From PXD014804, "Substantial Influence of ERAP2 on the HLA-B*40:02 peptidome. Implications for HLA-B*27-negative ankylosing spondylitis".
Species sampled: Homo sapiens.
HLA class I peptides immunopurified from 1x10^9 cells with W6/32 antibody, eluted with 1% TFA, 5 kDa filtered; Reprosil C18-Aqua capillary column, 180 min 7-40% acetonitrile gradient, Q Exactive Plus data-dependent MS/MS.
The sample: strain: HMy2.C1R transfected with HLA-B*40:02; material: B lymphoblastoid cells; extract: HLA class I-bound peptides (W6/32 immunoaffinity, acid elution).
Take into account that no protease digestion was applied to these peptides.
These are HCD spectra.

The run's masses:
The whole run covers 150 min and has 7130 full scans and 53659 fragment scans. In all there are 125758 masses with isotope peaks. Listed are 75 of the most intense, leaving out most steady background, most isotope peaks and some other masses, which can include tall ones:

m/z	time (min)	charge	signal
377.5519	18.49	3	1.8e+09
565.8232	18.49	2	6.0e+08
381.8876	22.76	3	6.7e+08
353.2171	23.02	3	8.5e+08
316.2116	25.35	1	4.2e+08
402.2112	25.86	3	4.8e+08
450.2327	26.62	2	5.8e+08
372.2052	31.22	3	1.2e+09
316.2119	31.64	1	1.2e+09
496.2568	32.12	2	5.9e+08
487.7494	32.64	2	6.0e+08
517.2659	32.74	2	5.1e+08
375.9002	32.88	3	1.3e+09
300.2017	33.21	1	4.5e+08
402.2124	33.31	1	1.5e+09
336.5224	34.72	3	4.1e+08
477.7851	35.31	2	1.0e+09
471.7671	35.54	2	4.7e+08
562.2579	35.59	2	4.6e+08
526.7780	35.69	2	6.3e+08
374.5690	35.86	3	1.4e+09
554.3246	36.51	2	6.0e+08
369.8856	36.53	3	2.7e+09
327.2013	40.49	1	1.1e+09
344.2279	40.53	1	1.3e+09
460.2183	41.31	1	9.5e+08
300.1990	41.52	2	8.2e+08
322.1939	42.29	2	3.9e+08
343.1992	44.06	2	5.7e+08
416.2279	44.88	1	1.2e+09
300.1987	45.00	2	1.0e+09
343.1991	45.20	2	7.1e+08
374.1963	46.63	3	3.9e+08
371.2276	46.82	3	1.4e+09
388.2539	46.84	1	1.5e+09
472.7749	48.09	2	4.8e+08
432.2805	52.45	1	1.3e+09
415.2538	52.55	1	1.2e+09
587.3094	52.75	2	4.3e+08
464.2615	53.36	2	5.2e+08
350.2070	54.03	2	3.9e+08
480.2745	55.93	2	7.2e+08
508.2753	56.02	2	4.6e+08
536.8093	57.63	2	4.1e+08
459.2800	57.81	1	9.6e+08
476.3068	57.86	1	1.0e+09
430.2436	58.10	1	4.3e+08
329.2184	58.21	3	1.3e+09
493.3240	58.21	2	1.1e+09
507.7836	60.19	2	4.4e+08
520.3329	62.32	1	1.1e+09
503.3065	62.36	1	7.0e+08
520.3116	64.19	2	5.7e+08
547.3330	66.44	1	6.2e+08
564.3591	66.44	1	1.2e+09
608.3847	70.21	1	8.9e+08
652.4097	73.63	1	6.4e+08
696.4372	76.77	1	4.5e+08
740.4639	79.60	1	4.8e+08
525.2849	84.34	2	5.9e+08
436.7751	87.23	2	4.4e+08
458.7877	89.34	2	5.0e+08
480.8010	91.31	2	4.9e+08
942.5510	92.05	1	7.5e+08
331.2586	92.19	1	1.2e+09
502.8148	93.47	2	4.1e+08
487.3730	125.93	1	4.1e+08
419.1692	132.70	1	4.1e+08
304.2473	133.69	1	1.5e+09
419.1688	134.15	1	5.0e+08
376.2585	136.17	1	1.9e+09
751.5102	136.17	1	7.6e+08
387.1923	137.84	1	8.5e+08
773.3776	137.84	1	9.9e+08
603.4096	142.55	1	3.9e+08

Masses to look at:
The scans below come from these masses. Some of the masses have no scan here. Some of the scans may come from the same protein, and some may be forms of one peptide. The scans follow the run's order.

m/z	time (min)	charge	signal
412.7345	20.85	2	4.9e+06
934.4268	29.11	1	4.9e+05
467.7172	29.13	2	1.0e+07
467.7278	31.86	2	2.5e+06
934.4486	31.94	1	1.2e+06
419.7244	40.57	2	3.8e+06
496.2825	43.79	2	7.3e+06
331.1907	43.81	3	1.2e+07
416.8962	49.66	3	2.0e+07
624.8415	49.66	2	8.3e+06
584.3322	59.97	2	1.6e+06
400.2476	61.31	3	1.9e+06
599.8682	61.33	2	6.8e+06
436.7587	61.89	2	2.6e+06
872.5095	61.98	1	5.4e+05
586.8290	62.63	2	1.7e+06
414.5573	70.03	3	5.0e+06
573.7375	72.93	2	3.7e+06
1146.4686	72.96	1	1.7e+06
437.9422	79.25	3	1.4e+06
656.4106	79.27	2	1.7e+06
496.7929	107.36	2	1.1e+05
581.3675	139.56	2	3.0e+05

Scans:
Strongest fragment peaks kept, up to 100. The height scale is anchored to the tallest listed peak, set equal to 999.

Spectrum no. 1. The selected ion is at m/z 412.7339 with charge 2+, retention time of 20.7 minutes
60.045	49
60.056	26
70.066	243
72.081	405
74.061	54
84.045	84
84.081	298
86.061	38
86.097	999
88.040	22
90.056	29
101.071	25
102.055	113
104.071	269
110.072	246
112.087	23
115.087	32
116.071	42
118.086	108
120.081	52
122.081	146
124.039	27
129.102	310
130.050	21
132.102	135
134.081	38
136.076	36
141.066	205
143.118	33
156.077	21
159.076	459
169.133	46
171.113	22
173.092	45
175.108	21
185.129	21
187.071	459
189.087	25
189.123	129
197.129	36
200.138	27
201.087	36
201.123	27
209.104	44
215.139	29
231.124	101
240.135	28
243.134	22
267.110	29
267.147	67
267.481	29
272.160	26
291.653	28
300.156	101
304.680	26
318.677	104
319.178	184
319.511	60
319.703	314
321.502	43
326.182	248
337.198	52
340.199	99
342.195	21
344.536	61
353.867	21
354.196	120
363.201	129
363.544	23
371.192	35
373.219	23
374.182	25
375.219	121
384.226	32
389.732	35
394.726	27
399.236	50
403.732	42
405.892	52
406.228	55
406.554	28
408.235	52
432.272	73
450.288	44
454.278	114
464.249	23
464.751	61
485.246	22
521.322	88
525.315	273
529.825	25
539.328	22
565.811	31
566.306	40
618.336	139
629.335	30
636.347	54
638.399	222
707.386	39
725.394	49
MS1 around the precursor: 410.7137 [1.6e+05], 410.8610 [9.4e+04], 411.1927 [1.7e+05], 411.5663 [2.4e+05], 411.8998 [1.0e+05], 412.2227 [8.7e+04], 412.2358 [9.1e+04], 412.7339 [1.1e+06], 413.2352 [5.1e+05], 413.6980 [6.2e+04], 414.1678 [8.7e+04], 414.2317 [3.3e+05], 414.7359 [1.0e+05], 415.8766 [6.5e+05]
Assigned peaks: 72.08 is V immonium, 84.05 is E-18 immonium, 84.08 is K-17 immonium, 86.10 is L/I immonium, 102.06 is E immonium, 110.07 is H immonium, 118.09 is y1, 159.08 is a2, 171.11 is y2-18, 185.13 is int(LA), 187.07 is b2, 189.12 is y2, 200.14 is int(AK), 209.10 is int(HA), 215.14 is int(EL-28), 243.13 is int(EL), 272.16 is a3, 300.16 is b3, 318.68 is b6^2+, 319.70 is y6^2+, 326.18 is y3, 337.20 is int(AKH), 354.20 is b7^2+, 371.19 is b4, 375.22 is y7-18^2+, 384.23 is y7^2+, 403.73 is precursor-18^2+, 408.24 is int(AKHA), 454.28 is y4, 525.32 is y5, 618.34 is b6-18, 636.35 is b6, 638.40 is y6, 707.39 is b7
Possible identities: {"GELAKHAV": 0.99}

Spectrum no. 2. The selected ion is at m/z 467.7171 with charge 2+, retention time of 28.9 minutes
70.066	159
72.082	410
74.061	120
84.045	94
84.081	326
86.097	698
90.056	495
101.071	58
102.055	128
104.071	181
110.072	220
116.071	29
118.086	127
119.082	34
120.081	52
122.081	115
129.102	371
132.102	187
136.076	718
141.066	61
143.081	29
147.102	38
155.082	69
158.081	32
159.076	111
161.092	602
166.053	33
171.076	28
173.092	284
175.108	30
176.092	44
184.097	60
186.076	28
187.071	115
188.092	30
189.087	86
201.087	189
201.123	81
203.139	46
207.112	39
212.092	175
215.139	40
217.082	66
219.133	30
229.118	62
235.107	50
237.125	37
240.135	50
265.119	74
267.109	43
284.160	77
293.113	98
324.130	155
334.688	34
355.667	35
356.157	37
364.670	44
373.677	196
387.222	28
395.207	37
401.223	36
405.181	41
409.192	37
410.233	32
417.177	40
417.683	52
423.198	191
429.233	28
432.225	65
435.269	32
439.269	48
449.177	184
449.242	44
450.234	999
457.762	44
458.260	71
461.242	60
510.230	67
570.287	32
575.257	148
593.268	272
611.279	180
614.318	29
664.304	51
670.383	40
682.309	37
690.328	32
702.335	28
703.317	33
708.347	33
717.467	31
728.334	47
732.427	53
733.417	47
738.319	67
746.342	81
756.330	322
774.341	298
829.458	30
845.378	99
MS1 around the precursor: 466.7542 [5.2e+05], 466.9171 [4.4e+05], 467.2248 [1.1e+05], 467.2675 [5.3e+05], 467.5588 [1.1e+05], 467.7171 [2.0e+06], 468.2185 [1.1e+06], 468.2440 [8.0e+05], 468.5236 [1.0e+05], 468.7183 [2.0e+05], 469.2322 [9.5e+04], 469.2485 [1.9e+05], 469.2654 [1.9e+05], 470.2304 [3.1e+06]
Assigned peaks: 72.08 is V immonium, 74.06 is T immonium, 90.06 is y1, 110.07 is H immonium, 136.08 is Y immonium, 143.08 is y2-18, 159.08 is a2, 161.09 is y2, 187.07 is b2, 324.13 is b3, 423.20 is b4, 510.23 is b5, 593.27 is b6-18, 611.28 is b6, 746.34 is a7, 756.33 is b7-18, 774.34 is b7, 845.38 is b8
Possible identities: {"ADHVSTYAA": 0.99}

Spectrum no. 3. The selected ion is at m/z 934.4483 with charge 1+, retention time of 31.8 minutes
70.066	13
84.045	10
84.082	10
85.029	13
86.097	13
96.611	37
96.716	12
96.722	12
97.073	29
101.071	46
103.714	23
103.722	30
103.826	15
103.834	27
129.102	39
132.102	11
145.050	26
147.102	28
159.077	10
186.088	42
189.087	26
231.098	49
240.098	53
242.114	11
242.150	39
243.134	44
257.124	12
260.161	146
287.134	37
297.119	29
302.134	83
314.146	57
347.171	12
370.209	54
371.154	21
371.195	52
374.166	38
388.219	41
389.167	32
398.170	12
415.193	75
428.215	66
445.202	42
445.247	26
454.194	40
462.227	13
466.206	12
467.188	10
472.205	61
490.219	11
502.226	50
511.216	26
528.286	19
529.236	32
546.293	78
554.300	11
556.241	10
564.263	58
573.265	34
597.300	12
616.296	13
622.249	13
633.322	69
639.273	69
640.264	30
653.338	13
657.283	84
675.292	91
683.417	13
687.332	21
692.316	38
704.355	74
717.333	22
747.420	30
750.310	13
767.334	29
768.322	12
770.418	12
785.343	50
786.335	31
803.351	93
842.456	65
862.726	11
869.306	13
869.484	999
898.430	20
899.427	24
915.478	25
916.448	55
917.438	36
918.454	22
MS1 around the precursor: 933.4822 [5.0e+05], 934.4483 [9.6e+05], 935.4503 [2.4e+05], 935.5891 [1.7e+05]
Assigned peaks: 84.05 is E-18 immonium, 86.10 is L/I immonium, 101.07 is Q immonium, 132.10 is y1, 231.10 is b2, 242.15 is y2-18, 260.16 is y2, 287.13 is int(TGQ), 302.13 is b3, 314.15 is int(GQQ), 370.21 is y3-18, 371.15 is b4-18, 374.17 is int(STGQ), 388.22 is y3, 389.17 is b4, 415.19 is int(TGQQ), 428.22 is y4-17, 445.25 is y4, 472.21 is b5-18, 490.22 is b5, 528.29 is y5-18, 529.24 is b6-18, 546.29 is y5, 616.30 is y6-17, 633.32 is y6, 657.28 is b7-18, 675.29 is b7, 687.33 is y7-17, 704.36 is y7, 785.34 is b8-18, 786.34 is b8-17, 803.35 is b8, 916.45 is precursor-18, 917.44 is precursor-17
Possible identities: {"TEASTGQQL": 0.99}

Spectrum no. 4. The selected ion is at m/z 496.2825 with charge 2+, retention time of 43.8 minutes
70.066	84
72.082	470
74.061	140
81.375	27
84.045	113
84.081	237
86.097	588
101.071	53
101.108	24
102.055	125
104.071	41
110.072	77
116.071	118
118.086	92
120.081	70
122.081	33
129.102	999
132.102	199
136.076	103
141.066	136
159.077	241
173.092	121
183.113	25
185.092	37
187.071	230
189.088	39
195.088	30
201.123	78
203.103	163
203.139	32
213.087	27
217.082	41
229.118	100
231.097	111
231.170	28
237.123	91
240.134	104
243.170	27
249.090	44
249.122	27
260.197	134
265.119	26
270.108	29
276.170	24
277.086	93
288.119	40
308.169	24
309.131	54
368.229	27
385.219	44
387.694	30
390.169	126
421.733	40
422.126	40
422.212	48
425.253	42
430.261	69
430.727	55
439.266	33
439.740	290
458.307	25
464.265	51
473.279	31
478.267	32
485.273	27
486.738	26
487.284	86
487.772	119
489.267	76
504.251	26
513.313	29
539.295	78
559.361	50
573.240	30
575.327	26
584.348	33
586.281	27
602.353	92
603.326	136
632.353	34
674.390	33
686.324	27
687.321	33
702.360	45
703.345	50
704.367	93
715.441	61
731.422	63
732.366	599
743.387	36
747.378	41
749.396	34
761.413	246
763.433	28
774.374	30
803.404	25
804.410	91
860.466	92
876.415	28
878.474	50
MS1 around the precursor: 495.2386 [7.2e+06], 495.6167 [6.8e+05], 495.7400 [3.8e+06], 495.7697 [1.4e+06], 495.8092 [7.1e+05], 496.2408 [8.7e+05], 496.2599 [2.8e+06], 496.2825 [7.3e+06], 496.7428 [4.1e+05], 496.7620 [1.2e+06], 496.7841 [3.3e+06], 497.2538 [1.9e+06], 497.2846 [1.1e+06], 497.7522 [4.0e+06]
Assigned peaks: 72.08 is V immonium, 84.05 is E-18 immonium, 84.08 is K-17 immonium, 86.10 is L/I immonium, 101.11 is K immonium, 102.06 is E immonium, 120.08 is F immonium, 132.10 is y1, 201.12 is a2, 229.12 is b2, 243.17 is y2-17, 260.20 is y2, 385.22 is b3, 421.73 is b7-18^2+, 487.77 is precursor-17^2+, 575.33 is a5, 603.33 is b5, 732.37 is b6, 860.47 is b7
Possible identities: {"VERFAEKL": 0.98}

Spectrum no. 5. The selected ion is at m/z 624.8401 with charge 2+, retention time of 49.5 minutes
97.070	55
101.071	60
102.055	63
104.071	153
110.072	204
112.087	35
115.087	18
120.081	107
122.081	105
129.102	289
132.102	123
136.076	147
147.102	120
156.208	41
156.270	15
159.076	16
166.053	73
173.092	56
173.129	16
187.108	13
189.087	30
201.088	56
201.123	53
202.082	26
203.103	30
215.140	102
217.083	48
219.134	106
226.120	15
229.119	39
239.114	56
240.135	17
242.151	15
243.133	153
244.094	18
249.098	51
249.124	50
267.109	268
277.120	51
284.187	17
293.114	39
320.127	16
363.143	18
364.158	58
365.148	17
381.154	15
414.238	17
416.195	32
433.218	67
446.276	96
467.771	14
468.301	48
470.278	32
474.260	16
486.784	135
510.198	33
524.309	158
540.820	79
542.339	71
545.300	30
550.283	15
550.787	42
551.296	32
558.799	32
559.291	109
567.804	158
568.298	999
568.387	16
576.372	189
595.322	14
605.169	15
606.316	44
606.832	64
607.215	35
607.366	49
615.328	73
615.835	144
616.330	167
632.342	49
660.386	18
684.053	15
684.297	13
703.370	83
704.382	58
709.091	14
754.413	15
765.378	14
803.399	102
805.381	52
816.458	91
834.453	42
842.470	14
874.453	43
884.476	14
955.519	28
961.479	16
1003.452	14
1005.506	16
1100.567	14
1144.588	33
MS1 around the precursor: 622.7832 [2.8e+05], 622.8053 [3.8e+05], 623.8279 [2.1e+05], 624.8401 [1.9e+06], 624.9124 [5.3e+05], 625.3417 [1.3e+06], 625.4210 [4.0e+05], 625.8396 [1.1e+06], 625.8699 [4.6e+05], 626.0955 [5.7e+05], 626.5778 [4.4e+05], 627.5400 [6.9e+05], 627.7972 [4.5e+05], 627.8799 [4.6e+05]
Assigned peaks: 102.06 is E immonium, 112.09 is R-17 immonium, 120.08 is F immonium, 132.10 is y1, 242.15 is int(IAG), 249.12 is a2, 277.12 is b2, 416.20 is b3-17, 433.22 is b3, 446.28 is y4, 486.78 is y9^2+, 550.28 is b10-18^2+, 550.79 is b10-17^2+, 551.30 is y10^2+, 559.29 is b10^2+, 615.84 is precursor-18^2+, 616.33 is precursor-17^2+, 632.34 is y6, 703.37 is y7, 803.40 is b7, 816.46 is y8, 874.45 is b8, 955.52 is y9-17, 961.48 is b9, 1100.57 is b10-17
Possible identities: {"FERIAGEASRL": 0.99}

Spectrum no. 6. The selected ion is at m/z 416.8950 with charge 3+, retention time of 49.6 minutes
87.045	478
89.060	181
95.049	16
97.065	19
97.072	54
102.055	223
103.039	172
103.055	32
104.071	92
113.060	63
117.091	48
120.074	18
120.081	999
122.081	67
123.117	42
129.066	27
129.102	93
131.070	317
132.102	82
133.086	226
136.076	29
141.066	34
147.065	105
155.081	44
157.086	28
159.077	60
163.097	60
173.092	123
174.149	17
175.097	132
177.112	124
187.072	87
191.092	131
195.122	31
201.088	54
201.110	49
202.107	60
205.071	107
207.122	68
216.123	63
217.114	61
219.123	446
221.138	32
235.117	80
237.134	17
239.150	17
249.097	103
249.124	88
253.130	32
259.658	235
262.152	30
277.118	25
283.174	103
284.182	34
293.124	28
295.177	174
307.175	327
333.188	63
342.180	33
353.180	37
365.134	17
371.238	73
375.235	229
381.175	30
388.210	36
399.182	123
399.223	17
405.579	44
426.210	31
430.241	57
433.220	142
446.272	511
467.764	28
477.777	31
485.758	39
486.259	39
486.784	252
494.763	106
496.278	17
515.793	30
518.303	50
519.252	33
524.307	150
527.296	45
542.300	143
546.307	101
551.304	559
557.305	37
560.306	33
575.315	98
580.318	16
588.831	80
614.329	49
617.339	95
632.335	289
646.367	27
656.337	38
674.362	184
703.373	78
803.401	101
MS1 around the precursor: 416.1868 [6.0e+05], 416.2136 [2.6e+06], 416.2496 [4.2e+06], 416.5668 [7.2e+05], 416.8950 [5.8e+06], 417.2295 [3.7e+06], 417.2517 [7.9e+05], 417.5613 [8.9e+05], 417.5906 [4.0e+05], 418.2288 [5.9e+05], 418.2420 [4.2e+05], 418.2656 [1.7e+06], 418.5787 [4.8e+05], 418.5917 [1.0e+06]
The same neutral mass as scan 5, at another charge and at about the same time. Recurring here: scan 5's b3, b7, y1, y4, y6, y7, y9^2+ and y10^2+.
Assigned peaks: 102.06 is E immonium, 120.08 is F immonium, 132.10 is y1, 217.11 is b3^2+, 249.12 is a2, 277.12 is b2, 375.24 is y3, 433.22 is b3, 446.27 is y4, 477.78 is y9-18^2+, 486.78 is y9^2+, 542.30 is y10-18^2+, 546.31 is b4, 551.30 is y10^2+, 557.31 is y5-18, 575.32 is y5, 614.33 is y6-18, 617.34 is b5, 632.34 is y6, 646.37 is a6, 674.36 is b6, 703.37 is y7, 803.40 is b7
Possible identities: {"FERIAGEASRL": 0.99}

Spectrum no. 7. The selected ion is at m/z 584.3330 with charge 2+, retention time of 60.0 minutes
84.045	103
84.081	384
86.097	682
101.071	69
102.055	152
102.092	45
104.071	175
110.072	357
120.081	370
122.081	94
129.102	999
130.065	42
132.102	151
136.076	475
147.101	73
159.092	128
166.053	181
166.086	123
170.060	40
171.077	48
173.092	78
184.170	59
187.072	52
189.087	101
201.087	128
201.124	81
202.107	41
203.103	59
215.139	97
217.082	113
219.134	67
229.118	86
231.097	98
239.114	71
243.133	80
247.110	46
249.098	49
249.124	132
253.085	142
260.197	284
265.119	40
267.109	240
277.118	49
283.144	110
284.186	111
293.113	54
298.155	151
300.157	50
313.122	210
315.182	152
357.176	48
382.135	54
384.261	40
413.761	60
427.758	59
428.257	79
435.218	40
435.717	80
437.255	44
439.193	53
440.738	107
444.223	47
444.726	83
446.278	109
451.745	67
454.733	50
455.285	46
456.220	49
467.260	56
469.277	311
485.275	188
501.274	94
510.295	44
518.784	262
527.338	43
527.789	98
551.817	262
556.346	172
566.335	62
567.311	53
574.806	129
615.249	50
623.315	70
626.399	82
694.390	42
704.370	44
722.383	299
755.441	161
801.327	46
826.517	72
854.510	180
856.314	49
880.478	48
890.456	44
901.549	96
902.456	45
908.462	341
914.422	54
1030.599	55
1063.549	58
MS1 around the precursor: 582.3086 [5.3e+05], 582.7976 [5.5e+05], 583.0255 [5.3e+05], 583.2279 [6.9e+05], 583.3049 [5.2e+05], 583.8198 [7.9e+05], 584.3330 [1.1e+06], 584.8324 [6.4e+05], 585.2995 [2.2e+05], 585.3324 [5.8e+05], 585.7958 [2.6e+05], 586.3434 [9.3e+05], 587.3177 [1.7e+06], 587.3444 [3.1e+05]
Assigned peaks: 84.05 is E-18 immonium, 84.08 is K-17 immonium, 86.10 is L/I immonium, 102.06 is E immonium, 110.07 is H immonium, 132.10 is y1, 159.09 is W immonium, 239.11 is a2, 249.10 is b2-18, 260.20 is y2, 267.11 is b2, 446.28 is y3, 454.73 is b7^2+, 518.78 is b8^2+, 527.34 is y4-18, 623.32 is b5, 694.39 is a6, 704.37 is b6-18, 722.38 is b6, 755.44 is y6-18, 890.46 is b7-18, 901.55 is y7, 908.46 is b7, 1030.60 is y8
Possible identities: {"HEKDLVWKL": 0.99}

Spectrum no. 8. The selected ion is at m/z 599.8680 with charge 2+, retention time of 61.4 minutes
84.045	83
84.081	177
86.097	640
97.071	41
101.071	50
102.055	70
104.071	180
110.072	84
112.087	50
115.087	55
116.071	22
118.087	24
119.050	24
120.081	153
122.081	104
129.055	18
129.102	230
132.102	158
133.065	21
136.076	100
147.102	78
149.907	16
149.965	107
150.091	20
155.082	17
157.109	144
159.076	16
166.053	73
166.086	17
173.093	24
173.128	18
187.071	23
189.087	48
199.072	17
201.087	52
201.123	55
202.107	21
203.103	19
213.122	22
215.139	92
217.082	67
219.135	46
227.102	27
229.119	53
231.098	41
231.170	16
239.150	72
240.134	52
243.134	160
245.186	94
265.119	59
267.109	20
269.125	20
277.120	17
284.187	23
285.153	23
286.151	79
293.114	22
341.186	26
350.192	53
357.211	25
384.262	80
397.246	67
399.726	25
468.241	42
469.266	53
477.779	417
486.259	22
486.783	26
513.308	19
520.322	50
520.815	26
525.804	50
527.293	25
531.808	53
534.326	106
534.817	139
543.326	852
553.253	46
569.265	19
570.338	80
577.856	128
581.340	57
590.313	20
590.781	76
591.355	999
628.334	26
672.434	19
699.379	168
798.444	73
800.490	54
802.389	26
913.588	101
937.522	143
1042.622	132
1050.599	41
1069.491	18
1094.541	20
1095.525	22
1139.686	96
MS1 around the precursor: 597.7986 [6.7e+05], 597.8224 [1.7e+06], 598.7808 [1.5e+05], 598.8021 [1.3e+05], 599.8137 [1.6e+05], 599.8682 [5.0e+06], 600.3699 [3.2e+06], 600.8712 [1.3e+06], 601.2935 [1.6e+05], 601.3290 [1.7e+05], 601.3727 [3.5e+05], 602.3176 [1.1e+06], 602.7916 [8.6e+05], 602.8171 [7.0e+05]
Assigned peaks: 84.05 is E-18 immonium, 86.10 is L/I immonium, 101.07 is Q immonium, 102.06 is E immonium, 112.09 is R-17 immonium, 132.10 is y1, 155.08 is int(TA-18), 173.09 is int(TA), 215.14 is int(EI-28), 243.13 is int(EI), 245.19 is y2, 269.13 is b2-17, 286.15 is b2, 341.19 is b6-18^2+, 350.19 is b6^2+, 384.26 is y3-17, 399.73 is b7^2+, 469.27 is b8-17^2+, 477.78 is b8^2+, 513.31 is y9-17^2+, 525.80 is b9-17^2+, 527.29 is b4, 534.33 is b9^2+, 591.36 is precursor-17^2+, 628.33 is b5, 672.43 is y6, 699.38 is b6, 798.44 is b7, 800.49 is y7, 913.59 is y8, 937.52 is b8-17, 1042.62 is y9, 1050.60 is b9-17
Possible identities: {"REIQTAVRLL": 0.99}

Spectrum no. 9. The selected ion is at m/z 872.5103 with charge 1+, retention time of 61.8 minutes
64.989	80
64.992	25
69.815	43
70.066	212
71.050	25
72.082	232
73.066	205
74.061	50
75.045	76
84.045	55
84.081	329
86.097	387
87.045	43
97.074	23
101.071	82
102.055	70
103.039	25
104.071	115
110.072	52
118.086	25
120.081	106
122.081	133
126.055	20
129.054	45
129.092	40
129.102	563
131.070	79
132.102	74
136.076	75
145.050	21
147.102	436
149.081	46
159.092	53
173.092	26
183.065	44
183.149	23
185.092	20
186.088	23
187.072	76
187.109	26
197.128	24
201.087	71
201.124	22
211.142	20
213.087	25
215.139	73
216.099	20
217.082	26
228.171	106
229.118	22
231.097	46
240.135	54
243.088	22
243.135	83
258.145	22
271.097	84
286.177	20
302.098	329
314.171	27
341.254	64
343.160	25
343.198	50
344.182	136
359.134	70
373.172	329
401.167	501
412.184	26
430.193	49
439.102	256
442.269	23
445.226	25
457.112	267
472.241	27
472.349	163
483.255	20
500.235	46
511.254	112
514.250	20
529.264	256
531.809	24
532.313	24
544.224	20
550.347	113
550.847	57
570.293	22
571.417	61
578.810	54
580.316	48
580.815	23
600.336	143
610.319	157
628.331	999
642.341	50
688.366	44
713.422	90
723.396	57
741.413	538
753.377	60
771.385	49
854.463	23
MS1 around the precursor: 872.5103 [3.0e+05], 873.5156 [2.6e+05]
Assigned peaks: 72.08 is V immonium, 84.05 is E-18 immonium, 84.08 is K-17 immonium, 86.10 is L/I immonium, 102.06 is E immonium, 132.10 is y1, 187.07 is b2, 302.10 is b3, 341.25 is int(KVI), 343.20 is int(DVK), 373.17 is a4, 401.17 is b4, 442.27 is int(DVKV), 472.24 is int(EDVK), 472.35 is y4, 511.25 is b5-18, 529.26 is b5, 571.42 is y5, 600.34 is a6, 610.32 is b6-18, 628.33 is b6, 713.42 is a7, 741.41 is b7
Possible identities: {"GEDVKVIL": 0.99}

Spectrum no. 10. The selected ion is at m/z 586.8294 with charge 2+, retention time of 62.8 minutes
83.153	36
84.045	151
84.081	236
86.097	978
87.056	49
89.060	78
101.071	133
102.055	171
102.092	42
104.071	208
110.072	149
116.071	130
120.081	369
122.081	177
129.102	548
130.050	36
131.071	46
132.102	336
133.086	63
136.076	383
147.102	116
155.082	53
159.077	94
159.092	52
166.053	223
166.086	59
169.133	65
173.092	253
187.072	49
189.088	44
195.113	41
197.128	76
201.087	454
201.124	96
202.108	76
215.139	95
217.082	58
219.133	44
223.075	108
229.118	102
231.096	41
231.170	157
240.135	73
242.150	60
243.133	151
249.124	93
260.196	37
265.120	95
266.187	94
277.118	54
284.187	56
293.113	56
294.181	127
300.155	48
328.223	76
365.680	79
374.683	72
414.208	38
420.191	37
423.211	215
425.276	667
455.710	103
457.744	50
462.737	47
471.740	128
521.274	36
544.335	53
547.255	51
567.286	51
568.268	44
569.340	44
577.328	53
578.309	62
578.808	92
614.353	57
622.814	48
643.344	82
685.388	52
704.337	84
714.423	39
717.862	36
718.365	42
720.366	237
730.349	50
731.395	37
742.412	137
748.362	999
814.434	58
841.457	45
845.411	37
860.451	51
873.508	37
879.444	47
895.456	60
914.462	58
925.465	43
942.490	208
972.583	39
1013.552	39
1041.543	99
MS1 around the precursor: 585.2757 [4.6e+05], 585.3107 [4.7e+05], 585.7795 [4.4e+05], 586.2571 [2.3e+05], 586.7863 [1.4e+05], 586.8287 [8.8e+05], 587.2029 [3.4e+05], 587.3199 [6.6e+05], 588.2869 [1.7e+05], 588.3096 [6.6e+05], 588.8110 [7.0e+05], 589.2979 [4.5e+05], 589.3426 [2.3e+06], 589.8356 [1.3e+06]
Assigned peaks: 84.05 is E-18 immonium, 84.08 is K-17 immonium, 86.10 is L/I immonium, 101.07 is Q immonium, 102.06 is E immonium, 132.10 is y1, 173.09 is a2, 201.09 is b2, 231.17 is y2, 300.16 is b3, 462.74 is b9-18^2+, 471.74 is b9^2+, 521.27 is b10^2+, 578.31 is precursor-17^2+, 614.35 is b6, 685.39 is b7, 814.43 is b8, 873.51 is y8, 925.47 is b9-17, 942.49 is b9, 972.58 is y9, 1041.54 is b10
Possible identities: {"AEVSKVAEQVL": 0.99}

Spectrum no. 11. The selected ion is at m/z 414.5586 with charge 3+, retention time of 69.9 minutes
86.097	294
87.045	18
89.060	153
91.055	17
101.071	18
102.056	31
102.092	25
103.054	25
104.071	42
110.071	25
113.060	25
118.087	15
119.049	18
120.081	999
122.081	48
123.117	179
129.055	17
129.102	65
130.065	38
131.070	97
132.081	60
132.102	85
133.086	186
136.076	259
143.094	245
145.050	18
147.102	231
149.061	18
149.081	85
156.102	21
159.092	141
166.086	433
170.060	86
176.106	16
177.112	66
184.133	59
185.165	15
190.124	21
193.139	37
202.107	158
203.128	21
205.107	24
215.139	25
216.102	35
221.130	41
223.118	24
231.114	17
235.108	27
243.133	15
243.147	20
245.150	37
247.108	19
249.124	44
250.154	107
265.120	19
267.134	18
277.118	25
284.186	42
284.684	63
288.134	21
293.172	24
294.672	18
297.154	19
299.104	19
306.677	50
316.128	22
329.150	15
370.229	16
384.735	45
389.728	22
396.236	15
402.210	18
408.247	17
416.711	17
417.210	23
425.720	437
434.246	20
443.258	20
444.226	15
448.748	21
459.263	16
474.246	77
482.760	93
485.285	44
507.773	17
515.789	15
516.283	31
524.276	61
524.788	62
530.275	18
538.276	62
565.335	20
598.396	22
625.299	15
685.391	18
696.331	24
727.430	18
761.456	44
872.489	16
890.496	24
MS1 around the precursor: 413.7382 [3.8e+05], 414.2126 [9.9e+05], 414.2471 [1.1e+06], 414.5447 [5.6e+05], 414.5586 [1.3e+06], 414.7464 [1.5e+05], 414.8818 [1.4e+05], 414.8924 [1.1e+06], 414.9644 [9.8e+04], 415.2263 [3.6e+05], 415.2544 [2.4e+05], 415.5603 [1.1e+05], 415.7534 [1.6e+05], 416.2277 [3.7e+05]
Assigned peaks: 86.10 is L/I immonium, 102.06 is E immonium, 120.08 is F immonium, 136.08 is Y immonium, 159.09 is W immonium, 166.09 is y1, 288.13 is a2, 316.13 is b2, 329.15 is y2, 444.23 is b3, 448.75 is b7-17^2+, 530.28 is b8-17^2+
Possible identities: {"WEKKVIEYF": 0.75}

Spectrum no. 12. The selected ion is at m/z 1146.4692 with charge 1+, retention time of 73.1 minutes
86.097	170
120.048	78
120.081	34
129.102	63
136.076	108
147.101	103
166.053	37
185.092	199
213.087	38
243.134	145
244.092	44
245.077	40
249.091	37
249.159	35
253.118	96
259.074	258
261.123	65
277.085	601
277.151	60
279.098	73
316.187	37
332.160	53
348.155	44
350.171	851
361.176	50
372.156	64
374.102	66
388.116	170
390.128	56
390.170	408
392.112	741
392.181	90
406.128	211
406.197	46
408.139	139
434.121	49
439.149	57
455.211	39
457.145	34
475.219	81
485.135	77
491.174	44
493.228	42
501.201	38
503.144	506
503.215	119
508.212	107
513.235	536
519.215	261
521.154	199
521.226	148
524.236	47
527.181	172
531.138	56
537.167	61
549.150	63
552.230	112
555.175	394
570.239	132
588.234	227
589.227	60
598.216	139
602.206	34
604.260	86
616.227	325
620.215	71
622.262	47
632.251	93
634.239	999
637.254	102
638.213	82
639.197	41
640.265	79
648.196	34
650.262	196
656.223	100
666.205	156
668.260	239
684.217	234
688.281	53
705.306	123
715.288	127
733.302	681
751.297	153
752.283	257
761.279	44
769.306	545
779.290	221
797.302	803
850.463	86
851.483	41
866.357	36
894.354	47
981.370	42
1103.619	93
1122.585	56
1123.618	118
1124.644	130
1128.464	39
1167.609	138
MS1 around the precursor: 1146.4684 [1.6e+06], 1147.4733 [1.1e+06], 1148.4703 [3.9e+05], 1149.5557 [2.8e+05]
Assigned peaks: 86.10 is L/I immonium, 120.08 is F immonium, 136.08 is Y immonium, 243.13 is b2, 253.12 is y2, 332.16 is y3-18, 348.16 is int(YPS), 350.17 is y3, 374.10 is int(M(ox)ED-18), 388.12 is int(EM(ox)E-18), 390.13 is int(EDY-18), 390.17 is b3, 392.11 is int(M(ox)ED), 406.13 is int(EM(ox)E), 408.14 is int(EDY), 455.21 is b4-64, 501.20 is b4-18, 513.24 is y4, 519.22 is b4, 521.15 is int(EM(ox)ED), 555.18 is int(M(ox)EDY), 570.24 is b5-64, 616.23 is b5-18, 634.24 is b5, 733.30 is b6-64, 769.31 is a6, 779.29 is b6-18, 797.30 is b6, 866.36 is a7, 894.35 is b7, 1128.46 is precursor-18
Possible identities: {"LEM(ox)EDYPSF": 0.99}

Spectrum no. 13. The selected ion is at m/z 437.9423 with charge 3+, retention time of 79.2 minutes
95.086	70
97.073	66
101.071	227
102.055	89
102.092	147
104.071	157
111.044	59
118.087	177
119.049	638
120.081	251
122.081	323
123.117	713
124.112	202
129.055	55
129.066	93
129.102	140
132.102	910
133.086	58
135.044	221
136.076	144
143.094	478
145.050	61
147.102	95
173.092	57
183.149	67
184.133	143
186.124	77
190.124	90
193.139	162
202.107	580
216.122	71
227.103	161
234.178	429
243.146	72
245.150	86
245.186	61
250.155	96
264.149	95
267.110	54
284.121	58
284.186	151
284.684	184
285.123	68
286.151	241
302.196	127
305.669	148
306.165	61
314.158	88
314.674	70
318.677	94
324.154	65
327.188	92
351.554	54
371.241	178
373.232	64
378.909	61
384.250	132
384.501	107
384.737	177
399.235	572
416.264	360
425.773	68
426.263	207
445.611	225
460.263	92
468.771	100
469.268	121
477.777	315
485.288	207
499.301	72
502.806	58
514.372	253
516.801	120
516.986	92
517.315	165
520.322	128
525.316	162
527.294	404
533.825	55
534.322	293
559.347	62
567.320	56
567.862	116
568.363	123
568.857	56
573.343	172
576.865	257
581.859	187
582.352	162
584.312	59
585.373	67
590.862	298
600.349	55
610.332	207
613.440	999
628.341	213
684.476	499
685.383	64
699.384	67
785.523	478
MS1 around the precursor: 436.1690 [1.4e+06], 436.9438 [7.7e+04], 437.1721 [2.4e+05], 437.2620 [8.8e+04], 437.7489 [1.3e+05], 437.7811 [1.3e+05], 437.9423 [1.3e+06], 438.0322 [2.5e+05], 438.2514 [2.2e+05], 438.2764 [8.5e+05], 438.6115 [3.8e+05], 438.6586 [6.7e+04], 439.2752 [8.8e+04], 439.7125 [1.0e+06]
Compared with scan 8, the neutral mass is about 113.08 Da heavier. Recurring here: that scan's b2, b4, b5, b6, b8^2+, b9^2+, y1 and y2. Shifted by that mass: that scan's y6 to 785.52 (y7 here).
Assigned peaks: 101.07 is Q immonium, 102.06 is E immonium, 132.10 is y1, 245.19 is y2, 264.15 is b4^2+, 286.15 is b2, 305.67 is b5-18^2+, 314.67 is b5^2+, 371.24 is a3, 399.24 is b3, 468.77 is b8-18^2+, 469.27 is b8-17^2+, 477.78 is b8^2+, 499.30 is a4, 514.37 is y4, 525.32 is b9-18^2+, 527.29 is b4, 534.32 is b9^2+, 581.86 is b10-18^2+, 582.35 is b10-17^2+, 590.86 is b10^2+, 600.35 is a5, 610.33 is b5-18, 613.44 is y5, 628.34 is b5, 684.48 is y6, 699.38 is b6, 785.52 is y7
Possible identities: {"REIQTAVRLLL": 0.99}

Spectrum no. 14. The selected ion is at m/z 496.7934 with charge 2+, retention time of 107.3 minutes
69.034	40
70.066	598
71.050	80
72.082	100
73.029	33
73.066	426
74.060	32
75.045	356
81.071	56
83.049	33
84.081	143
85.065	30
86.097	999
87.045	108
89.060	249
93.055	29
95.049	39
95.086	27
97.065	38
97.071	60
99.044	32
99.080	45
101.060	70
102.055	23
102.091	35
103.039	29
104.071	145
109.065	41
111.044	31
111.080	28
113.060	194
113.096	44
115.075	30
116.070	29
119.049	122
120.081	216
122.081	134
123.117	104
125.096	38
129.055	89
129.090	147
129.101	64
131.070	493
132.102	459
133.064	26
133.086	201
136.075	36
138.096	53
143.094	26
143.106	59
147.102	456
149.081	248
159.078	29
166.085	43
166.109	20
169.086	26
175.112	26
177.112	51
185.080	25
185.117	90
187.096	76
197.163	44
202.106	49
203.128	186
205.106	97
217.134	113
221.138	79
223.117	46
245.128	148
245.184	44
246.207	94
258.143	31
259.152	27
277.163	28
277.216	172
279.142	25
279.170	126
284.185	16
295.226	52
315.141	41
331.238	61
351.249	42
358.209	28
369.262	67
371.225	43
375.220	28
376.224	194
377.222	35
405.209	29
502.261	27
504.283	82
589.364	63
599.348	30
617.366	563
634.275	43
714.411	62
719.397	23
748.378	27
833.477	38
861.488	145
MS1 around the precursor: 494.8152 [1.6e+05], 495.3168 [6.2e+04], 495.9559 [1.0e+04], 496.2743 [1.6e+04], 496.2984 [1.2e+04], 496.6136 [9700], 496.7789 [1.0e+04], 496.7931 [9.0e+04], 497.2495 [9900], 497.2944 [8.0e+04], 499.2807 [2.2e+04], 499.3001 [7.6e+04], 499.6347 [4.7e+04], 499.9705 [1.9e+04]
Assigned peaks: 70.07 is P immonium, 72.08 is V immonium, 84.08 is K-17 immonium, 86.10 is L/I immonium, 102.06 is E immonium, 120.08 is F immonium, 132.10 is y1, 258.14 is b2, 279.17 is y2, 376.22 is y3, 377.22 is a3, 405.21 is b3, 504.28 is b4, 617.37 is b5, 861.49 is b7
Possible identities: {"KEFVLPFL": 0.98}

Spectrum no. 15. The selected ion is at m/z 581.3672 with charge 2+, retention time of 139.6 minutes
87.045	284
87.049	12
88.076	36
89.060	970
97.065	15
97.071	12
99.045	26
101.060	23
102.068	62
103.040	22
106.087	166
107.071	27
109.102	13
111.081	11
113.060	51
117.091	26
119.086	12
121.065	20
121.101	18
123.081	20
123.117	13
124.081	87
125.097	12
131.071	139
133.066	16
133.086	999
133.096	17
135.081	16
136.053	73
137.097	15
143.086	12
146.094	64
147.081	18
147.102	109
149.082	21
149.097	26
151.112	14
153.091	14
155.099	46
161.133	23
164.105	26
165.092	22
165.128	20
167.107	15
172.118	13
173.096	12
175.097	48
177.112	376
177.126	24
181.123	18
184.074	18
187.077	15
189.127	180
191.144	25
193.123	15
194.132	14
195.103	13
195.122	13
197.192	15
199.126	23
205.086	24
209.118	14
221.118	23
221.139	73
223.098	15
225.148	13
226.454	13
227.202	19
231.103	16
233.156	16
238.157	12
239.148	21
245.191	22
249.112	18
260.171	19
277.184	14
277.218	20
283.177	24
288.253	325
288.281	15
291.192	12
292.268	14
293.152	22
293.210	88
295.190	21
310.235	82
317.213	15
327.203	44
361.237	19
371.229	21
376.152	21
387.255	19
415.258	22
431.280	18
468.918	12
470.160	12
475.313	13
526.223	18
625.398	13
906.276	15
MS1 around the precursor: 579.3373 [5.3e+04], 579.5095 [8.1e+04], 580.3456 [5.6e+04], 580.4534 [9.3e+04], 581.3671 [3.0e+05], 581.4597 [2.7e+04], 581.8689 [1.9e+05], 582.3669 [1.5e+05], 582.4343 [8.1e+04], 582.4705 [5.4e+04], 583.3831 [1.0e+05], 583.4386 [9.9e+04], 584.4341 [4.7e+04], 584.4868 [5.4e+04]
Assigned peaks: no assignments
Possible identities: no peptide assigned

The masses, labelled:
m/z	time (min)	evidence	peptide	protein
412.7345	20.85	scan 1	GELAKHAV	H2BC11 (or a close relative)
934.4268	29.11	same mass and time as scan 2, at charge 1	ADHVSTYAA	HLA-DPA1
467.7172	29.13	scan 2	ADHVSTYAA	HLA-DPA1
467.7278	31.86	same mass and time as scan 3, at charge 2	TEASTGQQL	MCMBP
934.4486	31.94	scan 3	TEASTGQQL	MCMBP
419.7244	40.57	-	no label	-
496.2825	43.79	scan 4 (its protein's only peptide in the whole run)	VERFAEKL	BTG3 (rests on one peptide)
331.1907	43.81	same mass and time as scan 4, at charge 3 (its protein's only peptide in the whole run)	VERFAEKL	BTG3 (rests on one peptide)
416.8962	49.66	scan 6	FERIAGEASRL	H2BC11 (or a close relative)
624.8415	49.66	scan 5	FERIAGEASRL	H2BC11 (or a close relative)
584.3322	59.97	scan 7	HEKDLVWKL	PIK3CD
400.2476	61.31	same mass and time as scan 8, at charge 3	REIQTAVRLL	H2BC11 (or a close relative)
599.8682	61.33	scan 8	REIQTAVRLL	H2BC11 (or a close relative)
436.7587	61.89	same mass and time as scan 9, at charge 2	GEDVKVIL	LMNB1
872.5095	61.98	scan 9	GEDVKVIL	LMNB1
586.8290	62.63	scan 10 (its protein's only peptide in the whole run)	AEVSKVAEQVL	SCPEP1 (rests on one peptide)
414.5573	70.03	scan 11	WEKKVIEYF (uncertain)	MCMBP, if the peptide is right
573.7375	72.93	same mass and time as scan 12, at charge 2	LEM(ox)EDYPSF	AATF
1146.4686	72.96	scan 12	LEM(ox)EDYPSF	AATF
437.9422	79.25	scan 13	REIQTAVRLLL	H2BC11 (or a close relative)
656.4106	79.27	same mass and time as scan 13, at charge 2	REIQTAVRLLL	H2BC11 (or a close relative)
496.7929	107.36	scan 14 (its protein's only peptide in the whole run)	KEFVLPFL	GEMIN4 (rests on one peptide)
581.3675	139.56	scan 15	no label	-

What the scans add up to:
- Scans 1, 5, 6, 8 and 13: 4 peptides of Histone H2B type 1-J (H2BC11, P06899). These scans cover residues 71-81, 93-103 and 105-112 of its 126 residues. Each could also come from a close relative.